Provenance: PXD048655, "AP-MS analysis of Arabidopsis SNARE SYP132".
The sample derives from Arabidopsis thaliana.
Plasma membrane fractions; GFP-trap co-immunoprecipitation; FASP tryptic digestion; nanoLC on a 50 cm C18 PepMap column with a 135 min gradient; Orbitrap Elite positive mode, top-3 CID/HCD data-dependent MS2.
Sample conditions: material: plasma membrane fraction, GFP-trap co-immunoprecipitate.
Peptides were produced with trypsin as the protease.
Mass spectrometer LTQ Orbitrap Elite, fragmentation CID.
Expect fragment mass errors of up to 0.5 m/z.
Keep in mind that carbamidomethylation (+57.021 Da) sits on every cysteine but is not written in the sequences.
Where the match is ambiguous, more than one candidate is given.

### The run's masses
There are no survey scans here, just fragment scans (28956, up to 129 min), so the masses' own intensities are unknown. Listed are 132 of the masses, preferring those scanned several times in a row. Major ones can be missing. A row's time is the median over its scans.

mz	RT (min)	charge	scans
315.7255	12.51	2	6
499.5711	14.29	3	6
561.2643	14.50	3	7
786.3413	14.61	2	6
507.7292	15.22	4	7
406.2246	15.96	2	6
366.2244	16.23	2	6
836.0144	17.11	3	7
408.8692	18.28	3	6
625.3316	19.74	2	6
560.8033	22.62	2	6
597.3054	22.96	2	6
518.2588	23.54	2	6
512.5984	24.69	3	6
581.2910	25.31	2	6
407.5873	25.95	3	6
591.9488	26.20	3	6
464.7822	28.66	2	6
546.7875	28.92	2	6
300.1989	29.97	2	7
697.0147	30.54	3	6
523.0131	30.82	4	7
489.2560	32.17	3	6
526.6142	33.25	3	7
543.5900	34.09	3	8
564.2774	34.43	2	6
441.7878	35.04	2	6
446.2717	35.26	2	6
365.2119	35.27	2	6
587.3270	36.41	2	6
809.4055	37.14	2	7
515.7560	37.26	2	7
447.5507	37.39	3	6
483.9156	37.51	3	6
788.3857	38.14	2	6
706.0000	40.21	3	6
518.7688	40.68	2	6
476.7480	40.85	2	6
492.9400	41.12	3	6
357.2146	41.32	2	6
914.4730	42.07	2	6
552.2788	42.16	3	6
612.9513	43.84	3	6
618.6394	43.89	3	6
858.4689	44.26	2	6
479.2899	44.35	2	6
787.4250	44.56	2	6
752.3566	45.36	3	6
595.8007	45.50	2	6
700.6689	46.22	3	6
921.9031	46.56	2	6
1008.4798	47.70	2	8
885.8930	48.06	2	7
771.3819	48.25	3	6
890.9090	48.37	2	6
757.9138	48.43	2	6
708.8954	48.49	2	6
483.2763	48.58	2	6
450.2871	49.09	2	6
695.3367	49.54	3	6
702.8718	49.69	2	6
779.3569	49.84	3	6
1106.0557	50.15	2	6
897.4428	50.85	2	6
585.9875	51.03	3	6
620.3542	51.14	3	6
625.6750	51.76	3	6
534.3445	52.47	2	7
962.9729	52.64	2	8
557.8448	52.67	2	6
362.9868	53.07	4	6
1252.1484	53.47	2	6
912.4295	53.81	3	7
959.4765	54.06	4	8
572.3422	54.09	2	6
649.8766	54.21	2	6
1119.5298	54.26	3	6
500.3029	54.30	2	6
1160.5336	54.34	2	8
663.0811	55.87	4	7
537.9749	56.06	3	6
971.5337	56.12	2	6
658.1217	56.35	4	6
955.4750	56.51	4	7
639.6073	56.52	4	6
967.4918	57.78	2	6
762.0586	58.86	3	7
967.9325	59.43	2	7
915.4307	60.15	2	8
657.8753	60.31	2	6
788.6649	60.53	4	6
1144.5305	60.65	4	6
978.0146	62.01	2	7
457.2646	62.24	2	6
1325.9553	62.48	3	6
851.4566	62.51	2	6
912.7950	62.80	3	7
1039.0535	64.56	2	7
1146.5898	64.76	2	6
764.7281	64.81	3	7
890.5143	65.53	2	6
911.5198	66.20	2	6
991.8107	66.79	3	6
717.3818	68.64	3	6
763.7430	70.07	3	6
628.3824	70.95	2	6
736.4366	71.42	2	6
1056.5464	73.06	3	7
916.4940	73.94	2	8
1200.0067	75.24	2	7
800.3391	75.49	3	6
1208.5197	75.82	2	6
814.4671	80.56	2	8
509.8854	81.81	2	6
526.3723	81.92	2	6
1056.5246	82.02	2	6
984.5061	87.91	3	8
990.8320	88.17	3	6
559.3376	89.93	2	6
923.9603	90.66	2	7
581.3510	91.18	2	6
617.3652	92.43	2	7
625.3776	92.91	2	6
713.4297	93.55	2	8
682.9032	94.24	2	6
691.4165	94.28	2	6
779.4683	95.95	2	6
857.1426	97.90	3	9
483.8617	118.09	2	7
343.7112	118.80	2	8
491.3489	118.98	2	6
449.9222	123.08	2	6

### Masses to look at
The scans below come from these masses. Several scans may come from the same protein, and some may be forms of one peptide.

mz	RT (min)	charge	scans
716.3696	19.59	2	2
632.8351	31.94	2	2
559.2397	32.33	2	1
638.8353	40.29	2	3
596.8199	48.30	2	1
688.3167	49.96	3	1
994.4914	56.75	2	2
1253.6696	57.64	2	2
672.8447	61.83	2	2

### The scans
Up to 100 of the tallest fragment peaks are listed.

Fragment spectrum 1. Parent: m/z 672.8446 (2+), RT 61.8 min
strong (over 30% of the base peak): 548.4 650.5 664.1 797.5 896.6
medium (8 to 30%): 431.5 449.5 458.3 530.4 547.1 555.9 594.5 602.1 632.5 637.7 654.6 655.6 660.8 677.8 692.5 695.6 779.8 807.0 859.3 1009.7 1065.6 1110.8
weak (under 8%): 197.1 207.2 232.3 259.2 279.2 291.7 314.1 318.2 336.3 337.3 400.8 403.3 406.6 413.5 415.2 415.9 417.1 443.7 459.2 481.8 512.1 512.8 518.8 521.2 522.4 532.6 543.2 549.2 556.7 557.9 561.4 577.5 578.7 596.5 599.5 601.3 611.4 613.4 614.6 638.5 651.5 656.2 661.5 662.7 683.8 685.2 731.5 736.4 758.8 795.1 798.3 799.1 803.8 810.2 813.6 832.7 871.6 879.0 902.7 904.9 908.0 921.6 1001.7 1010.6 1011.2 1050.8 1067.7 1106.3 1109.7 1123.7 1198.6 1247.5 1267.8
Candidates:
* SFTLVFPESW(kyn)K [0.90]
Protein: Trigger factor-like protein TIG, Chloroplastic (TIG, Q8S9L5)
Fragment assignments: a2 at 207.2; b3-18 at 318.2; b3 at 336.3; y2 at 337.3; b4-18 at 431.5; b4 at 449.5; b5-18 at 530.4; y9-18(2+) at 547.1; b5 at 548.4; b5 M+1 at 549.2; y9(2+) at 555.9; y5-18 at 632.5; y5 at 650.5; y5 M+1 at 651.5; precursor-18(2+) at 664.1; b6 at 695.6; y6 at 797.5; y6 M+1 at 798.3; y7 at 896.6; b8 at 921.6; y8 at 1009.7; y8 M+1 at 1010.6; y9 at 1110.8; b10 at 1198.6

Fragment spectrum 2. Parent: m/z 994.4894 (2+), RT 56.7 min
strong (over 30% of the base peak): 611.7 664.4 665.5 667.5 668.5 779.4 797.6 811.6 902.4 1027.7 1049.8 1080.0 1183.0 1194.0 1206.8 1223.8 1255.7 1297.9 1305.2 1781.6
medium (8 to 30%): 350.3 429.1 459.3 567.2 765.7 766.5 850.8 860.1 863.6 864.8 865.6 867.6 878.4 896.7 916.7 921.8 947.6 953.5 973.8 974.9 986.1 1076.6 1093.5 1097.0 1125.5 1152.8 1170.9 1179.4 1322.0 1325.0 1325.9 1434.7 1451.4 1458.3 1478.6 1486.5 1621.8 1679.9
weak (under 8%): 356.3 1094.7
Candidates:
* GVNPWIEVDGGVTPAN(deam)AYK [0.90]
Protein: Ribulose-5-phosphate-3-epimerase, chloroplastic (RPE, Q9SAU2)
Fragment assignments: b4-18 at 350.3; y5 at 567.2; y6 at 664.4; b6 at 667.5; y7 at 765.7; b7-17 at 779.4; y16-18(2+) at 850.8; y8 at 864.8; a8 at 867.6; b8-17 at 878.4; y17(2+) at 916.7; y9 at 921.8; y11-17 at 1076.6; y11 at 1093.5; y11 M+1 at 1094.7; b12-17 at 1206.8; b12 at 1223.8; y13 at 1322.0; b13 at 1325.0; b13 M+1 at 1325.9; y14 at 1434.7

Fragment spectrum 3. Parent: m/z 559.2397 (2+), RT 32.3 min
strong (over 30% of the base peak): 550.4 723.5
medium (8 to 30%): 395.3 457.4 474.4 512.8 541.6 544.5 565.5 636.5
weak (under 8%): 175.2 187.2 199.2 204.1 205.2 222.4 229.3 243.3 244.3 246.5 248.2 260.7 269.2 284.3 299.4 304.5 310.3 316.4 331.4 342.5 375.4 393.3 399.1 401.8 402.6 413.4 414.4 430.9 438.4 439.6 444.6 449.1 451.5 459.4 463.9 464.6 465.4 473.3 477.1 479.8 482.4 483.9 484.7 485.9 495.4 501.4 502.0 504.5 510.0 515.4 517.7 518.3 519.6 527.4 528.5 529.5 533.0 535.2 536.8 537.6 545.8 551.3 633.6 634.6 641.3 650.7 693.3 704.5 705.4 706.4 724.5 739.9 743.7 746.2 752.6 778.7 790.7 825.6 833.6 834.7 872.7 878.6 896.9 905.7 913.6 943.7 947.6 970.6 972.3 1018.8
Candidates:
* FGW(kyn)SANM(ox)ER [0.90]
Protein: Endoplasmin homolog (HSP90-7, Q9STX5) (or a close relative)
Fragment assignments: y2 at 304.5; b3 at 395.3; y7(2+) at 457.4; b4 at 482.4; precursor-18(2+) at 550.4; y4 at 565.5; y5 at 636.5; y6-18 at 705.4; y6 at 723.5; y6 M+1 at 724.5; y7 at 913.6; y8 at 970.6

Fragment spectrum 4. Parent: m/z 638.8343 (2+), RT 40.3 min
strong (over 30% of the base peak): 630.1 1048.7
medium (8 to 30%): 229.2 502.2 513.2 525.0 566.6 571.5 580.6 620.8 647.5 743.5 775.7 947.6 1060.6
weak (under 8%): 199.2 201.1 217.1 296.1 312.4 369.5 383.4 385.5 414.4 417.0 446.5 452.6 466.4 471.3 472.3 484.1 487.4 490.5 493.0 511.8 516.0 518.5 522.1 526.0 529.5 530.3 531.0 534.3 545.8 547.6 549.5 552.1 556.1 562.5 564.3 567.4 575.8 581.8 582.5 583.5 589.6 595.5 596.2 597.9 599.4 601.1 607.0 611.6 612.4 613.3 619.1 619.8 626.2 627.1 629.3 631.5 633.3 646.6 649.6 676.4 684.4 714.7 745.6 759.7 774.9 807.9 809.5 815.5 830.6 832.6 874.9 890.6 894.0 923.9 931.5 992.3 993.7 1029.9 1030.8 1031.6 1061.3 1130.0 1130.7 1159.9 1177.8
Candidates:
* VETGM(ox)IKPGMVV [0.99]
Protein: Elongation factor 1-alpha 1 (A1, P0DH99)
Fragment assignments: y2 at 217.1; b2 at 229.2; y5 at 502.2; y10(2+) at 525.0; b5 at 534.3; b11-18(2+) at 571.5; b11(2+) or y11-18(2+) at 580.6; precursor-18(2+) at 630.1; b6 at 647.5; y7 at 743.5; b7 at 775.7; y8 at 890.6; y9 at 947.6; y10-17 at 1031.6; y10 at 1048.7; b10 at 1060.6

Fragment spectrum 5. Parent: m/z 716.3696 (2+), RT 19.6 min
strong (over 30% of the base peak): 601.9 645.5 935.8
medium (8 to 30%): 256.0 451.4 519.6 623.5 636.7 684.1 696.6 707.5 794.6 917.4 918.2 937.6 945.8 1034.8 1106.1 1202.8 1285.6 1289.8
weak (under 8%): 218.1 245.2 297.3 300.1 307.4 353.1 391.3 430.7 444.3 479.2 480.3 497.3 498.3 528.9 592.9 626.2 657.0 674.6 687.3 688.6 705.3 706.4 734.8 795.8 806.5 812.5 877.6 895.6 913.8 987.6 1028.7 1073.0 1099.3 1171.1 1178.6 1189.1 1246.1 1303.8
Candidates:
* AASPAVETSVKEDK [0.99]
Protein: Trigger factor-like protein TIG, Chloroplastic (TIG, Q8S9L5)
Fragment assignments: y2-17 at 245.2; y3 at 391.3; b6 at 497.3; y4 at 519.6; y11(2+) at 601.9; y12-18(2+) at 636.7; y12(2+) at 645.5; y6-17 at 688.6; precursor-18(2+) at 707.5; y7 at 806.5; b10-18 at 895.6; b10 at 913.8; y8 at 935.8; y9 at 1034.8; y11 at 1202.8; b13 at 1285.6; y12 at 1289.8

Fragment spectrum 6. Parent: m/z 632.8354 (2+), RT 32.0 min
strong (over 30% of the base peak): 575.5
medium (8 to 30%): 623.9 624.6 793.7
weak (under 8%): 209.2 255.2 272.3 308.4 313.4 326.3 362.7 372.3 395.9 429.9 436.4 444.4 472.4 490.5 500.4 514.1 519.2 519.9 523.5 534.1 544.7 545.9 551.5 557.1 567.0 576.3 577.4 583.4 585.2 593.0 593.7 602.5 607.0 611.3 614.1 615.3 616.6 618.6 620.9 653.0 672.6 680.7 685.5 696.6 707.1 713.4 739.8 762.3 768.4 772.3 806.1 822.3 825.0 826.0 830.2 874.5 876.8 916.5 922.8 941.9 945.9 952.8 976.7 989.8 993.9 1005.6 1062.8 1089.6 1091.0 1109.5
Candidates:
* DRAEIQYITR [0.99]
Protein: Trigger factor-like protein TIG, Chloroplastic (TIG, Q8S9L5)
Fragment assignments: b3-17 at 326.3; b4 at 472.4; y9(2+) at 575.5; precursor-18(2+) at 623.9; y5 at 680.7; y6 at 793.7; b7 at 876.8; y7 at 922.8; b8 at 989.8; y8 at 993.9; b9 at 1091.0

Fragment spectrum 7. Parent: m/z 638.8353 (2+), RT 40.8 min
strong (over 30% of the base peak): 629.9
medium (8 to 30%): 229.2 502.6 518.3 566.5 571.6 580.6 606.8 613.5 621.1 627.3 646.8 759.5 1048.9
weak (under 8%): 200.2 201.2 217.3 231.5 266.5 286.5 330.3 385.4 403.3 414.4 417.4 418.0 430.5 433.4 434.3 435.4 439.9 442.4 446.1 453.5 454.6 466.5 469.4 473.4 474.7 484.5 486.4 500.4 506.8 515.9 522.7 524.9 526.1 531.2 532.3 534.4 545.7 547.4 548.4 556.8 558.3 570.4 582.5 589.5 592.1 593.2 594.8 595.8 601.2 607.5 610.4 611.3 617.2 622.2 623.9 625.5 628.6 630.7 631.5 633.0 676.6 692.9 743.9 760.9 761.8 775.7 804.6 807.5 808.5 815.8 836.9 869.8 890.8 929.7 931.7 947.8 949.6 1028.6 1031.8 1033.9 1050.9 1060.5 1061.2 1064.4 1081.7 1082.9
Same precursor as scan 4. A modification may sit on another residue here, which would move the fragments between the two sites. Recurring here: that scan's b2, b10, y2 and y10.
Candidates:
* VETGMIKPGM(ox)VV [0.95]
* VETGMIKP(ox)GMVV [0.05]
Protein: Elongation factor 1-alpha 1 (A1, P0DH99)
Fragment assignments, taking the likeliest candidate: a2 at 201.2; y2 at 217.3; b2 at 229.2; b3 at 330.3; y4-18 at 403.3; b5 or y5 at 518.3; b11-18(2+) at 571.6; b11(2+) or y11-18(2+) at 580.6; b6-18 at 613.5; precursor-18(2+) at 629.9; b6 at 631.5; y6 at 646.8; y7 or b7 at 759.5; y10 at 1048.9; b10 at 1060.5

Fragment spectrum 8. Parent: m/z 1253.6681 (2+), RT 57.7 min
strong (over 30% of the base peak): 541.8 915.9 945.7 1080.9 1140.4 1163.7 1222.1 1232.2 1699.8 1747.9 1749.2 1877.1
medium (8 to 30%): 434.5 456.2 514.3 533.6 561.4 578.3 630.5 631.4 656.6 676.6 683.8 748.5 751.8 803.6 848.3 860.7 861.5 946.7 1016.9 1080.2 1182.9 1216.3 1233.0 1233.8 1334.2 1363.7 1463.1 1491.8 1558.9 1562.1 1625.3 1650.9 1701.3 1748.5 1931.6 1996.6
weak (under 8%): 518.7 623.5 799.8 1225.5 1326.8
Candidates:
* VETGMIKPGMVVTFAPTGLTTEVK [0.90]
Protein: Elongation factor 1-alpha 1 (A1, P0DH99)
Fragment assignments: b5 at 518.7; y9 at 945.7; y9 M+1 at 946.7; y10 at 1016.9; y21-18(2+) at 1080.2; y11 at 1163.7; b13-17 at 1326.8; y14 at 1463.1; b15 at 1562.1; y16 at 1650.9; y17 at 1747.9

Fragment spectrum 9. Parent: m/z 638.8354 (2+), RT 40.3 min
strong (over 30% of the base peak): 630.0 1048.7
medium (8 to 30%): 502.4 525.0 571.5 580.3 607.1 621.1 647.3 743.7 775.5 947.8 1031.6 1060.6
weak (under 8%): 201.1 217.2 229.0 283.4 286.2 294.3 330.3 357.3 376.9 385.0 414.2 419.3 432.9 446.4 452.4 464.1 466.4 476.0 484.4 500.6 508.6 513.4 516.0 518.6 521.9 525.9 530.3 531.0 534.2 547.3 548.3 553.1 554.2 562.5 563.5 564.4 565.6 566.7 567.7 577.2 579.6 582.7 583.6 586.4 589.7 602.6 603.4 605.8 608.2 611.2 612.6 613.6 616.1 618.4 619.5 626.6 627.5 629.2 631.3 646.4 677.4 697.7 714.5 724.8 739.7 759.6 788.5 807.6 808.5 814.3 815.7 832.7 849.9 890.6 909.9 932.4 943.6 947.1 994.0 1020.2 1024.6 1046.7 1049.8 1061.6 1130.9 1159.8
The same precursor as scan 7. A modification may sit on another residue here, which would move the fragments between the two sites. Shared peaks include that scan's b10, y2 and y10.
Candidates:
* VETGM(ox)IKPGMVV [0.99]
Protein: Elongation factor 1-alpha 1 (A1, P0DH99)
Fragment assignments: y2 at 217.2; y5-18 at 484.4; y5 at 502.4; y10(2+) at 525.0; b5 at 534.2; b11-18(2+) at 571.5; b11(2+) or y11-18(2+) at 580.3; precursor-18(2+) at 630.0; b6 at 647.3; y7 at 743.7; b7 at 775.5; y8 at 890.6; y9 at 947.8; y10-17 at 1031.6; y10 at 1048.7; y10 M+1 at 1049.8; b10 at 1060.6; b10 M+1 at 1061.6

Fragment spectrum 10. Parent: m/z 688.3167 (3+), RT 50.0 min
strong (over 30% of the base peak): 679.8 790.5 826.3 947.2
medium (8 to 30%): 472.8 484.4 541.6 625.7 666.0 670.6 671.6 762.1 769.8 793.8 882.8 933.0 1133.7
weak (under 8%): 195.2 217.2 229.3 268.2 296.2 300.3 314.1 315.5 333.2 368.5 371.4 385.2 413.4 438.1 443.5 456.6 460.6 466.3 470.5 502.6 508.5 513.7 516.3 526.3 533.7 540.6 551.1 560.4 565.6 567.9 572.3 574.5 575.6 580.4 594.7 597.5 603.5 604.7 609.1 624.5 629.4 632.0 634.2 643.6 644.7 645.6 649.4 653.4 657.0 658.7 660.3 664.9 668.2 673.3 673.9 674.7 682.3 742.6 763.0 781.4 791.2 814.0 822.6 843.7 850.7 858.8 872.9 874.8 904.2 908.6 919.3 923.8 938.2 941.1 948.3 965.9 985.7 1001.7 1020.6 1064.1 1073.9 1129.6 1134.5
Candidates:
* AVELAGCDW(kyn)IHVDVM(ox)DGR [0.75]
* AVELAGCDW(kyn)IH(ox)VDVMDGR [0.05]
Protein: Ribulose-5-phosphate-3-epimerase, chloroplastic (RPE, Q9SAU2), if the peptide is right
Fragment assignments, taking the likeliest candidate: y8(2+) at 472.8; b5 at 484.4; y16-18(3+) at 625.7; y12(2+) at 762.1; y13(2+) at 790.5; y14(2+) at 826.3; y15(2+) at 882.8; y16(2+) at 947.2

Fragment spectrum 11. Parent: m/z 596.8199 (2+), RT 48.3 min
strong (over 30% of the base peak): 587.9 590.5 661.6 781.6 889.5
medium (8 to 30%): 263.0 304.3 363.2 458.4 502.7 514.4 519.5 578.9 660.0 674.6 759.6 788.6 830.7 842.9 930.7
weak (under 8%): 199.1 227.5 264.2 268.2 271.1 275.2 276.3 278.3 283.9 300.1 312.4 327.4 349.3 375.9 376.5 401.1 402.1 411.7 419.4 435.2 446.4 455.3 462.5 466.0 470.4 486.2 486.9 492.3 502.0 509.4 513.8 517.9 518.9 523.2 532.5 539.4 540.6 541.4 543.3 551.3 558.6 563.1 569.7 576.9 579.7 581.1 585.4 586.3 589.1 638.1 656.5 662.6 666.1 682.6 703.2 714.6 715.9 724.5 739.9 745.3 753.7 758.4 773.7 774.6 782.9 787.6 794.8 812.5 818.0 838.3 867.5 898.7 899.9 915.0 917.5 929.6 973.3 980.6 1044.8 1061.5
Candidates:
* LW(kyn)DLAAGVSTR [0.90]
Protein: Small ribosomal subunit protein RACK1z (RACK1A, O24456)
Fragment assignments: b2 at 304.3; y3 at 363.2; b3 at 419.4; y4 at 462.5; b4-18 at 514.4; y5 at 519.5; b4 at 532.5; precursor-18(2+) at 587.9; y6 at 590.5; b6-18 at 656.5; y7 at 661.6; y7 M+1 at 662.6; b6 at 674.6; b8 at 830.7; y9 at 889.5; b9 at 917.5

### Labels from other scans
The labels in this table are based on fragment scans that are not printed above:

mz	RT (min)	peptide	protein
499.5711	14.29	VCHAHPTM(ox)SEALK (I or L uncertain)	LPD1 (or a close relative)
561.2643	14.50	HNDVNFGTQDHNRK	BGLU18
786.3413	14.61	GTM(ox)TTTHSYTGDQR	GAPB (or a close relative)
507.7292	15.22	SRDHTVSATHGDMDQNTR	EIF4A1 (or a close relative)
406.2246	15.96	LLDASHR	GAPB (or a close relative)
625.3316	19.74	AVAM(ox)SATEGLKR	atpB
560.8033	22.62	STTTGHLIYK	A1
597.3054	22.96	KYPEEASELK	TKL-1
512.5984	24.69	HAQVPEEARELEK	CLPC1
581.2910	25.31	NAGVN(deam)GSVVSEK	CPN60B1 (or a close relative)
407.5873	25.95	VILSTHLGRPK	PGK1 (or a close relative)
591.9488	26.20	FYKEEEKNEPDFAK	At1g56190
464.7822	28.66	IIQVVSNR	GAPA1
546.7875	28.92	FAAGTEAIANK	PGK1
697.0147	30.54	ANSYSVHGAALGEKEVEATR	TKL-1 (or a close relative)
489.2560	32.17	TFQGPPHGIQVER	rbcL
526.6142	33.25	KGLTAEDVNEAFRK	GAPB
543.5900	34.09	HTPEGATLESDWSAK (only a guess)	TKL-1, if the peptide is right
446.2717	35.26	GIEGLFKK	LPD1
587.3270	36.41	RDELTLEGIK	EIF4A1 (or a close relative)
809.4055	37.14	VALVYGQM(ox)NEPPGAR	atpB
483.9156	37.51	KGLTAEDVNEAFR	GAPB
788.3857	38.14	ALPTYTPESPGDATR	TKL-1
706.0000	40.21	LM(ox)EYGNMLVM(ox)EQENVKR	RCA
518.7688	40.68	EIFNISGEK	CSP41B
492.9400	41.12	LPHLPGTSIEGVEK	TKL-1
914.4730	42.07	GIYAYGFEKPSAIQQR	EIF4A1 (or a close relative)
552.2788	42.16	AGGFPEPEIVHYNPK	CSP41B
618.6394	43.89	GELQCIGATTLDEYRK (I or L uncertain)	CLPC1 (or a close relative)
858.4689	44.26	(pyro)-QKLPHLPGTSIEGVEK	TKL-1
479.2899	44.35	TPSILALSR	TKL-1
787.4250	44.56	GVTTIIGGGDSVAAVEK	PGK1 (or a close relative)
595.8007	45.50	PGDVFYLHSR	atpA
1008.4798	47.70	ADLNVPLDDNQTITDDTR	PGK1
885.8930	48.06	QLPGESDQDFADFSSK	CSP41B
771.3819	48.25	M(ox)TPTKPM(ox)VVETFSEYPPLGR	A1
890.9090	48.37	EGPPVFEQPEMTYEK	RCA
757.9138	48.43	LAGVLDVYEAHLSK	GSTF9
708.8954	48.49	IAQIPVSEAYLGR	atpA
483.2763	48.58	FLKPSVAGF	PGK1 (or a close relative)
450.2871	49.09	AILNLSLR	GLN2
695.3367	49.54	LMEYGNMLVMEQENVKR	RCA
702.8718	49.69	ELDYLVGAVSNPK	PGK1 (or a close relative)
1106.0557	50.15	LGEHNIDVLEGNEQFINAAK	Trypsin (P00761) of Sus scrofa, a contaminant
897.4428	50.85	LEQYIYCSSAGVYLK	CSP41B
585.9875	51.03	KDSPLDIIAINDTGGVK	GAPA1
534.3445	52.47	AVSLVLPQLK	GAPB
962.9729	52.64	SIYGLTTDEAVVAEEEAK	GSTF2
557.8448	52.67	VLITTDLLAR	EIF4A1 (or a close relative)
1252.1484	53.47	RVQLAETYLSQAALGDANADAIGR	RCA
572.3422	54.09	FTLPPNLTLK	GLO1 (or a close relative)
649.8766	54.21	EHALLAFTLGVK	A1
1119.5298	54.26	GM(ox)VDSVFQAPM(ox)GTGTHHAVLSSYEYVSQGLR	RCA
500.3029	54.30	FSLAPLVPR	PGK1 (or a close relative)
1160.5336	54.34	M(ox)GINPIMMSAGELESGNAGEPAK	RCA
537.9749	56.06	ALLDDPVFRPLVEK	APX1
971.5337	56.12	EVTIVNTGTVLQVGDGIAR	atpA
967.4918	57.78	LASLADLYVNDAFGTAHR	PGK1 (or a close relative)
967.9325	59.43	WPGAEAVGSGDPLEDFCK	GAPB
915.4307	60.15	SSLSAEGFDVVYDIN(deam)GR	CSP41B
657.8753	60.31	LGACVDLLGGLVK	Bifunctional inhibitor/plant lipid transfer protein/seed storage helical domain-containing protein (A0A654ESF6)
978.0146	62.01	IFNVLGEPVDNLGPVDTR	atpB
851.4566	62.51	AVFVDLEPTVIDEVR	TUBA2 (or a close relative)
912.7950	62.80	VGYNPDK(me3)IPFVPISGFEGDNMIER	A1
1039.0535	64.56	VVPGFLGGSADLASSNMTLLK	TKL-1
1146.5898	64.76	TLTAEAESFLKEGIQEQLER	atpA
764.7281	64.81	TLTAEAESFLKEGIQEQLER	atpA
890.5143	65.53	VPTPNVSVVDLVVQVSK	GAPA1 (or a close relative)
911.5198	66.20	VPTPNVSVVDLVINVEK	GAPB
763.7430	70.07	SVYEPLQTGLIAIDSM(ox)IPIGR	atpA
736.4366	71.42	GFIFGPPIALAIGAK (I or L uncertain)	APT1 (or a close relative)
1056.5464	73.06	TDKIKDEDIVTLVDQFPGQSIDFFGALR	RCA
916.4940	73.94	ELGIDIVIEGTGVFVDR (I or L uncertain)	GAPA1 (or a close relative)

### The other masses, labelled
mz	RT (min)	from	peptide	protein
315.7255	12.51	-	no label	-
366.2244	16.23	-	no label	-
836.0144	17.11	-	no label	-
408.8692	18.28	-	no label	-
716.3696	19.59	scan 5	AASPAVETSVKEDK	TIG
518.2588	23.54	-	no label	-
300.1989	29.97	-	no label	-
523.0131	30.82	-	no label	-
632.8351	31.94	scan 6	DRAEIQYITR	TIG
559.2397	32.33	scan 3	FGW(kyn)SANM(ox)ER	HSP90-7 (or a close relative)
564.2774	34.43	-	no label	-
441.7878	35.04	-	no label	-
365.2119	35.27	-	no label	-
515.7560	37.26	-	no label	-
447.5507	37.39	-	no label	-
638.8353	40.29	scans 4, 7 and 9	VETGM(ox)IKPGMVV	A1
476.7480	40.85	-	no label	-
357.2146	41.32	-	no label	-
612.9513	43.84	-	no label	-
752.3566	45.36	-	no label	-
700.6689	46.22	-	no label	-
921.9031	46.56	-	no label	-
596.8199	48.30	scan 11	LW(kyn)DLAAGVSTR	RACK1A
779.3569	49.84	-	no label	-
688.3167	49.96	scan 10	AVELAGCDW(kyn)IHVDVM(ox)DGR (uncertain)	RPE, if the peptide is right
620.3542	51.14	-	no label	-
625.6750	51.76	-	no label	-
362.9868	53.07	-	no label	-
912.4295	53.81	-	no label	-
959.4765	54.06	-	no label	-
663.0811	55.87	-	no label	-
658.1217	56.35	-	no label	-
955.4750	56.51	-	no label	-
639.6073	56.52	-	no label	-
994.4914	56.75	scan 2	GVNPWIEVDGGVTPAN(deam)AYK	RPE
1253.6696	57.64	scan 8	VETGMIKPGMVVTFAPTGLTTEVK	A1
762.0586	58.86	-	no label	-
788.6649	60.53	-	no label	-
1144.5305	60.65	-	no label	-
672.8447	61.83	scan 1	SFTLVFPESW(kyn)K	TIG
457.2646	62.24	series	probably an ethoxylated polymer, in a series 44.026 Da apart in neutral mass	-
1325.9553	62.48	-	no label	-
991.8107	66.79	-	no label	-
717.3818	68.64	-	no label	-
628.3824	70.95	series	probably an ethoxylated polymer, in a series 44.026 Da apart in neutral mass	-
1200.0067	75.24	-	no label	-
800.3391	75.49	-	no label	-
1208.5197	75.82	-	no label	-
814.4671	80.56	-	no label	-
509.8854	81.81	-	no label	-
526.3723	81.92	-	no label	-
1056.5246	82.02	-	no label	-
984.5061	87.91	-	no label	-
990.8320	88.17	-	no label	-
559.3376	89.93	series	probably an ethoxylated polymer, in a series 44.026 Da apart in neutral mass	-
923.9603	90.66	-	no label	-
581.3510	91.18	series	probably an ethoxylated polymer, in a series 44.026 Da apart in neutral mass	-
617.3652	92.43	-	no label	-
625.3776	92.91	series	probably an ethoxylated polymer, in a series 44.026 Da apart in neutral mass	-
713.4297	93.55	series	probably an ethoxylated polymer, in a series 44.026 Da apart in neutral mass	-
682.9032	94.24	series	probably an ethoxylated polymer, in a series 44.026 Da apart in neutral mass	-
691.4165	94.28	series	probably an ethoxylated polymer, in a series 44.026 Da apart in neutral mass	-
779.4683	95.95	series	probably an ethoxylated polymer, in a series 44.026 Da apart in neutral mass	-
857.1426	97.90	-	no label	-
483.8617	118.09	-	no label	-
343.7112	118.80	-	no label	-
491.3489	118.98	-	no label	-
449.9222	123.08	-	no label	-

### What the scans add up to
- Scans 1, 5 and 6: 3 peptides of Trigger factor-like protein TIG, Chloroplastic (TIG, Q8S9L5). These scans cover residues 78-91, 329-339 and 538-547 of its 547 residues.
- Scans 4, 7, 8 and 9: 2 peptides of Elongation factor 1-alpha 1 (A1, P0DH99). These scans cover residues 255-278 of its 449 residues.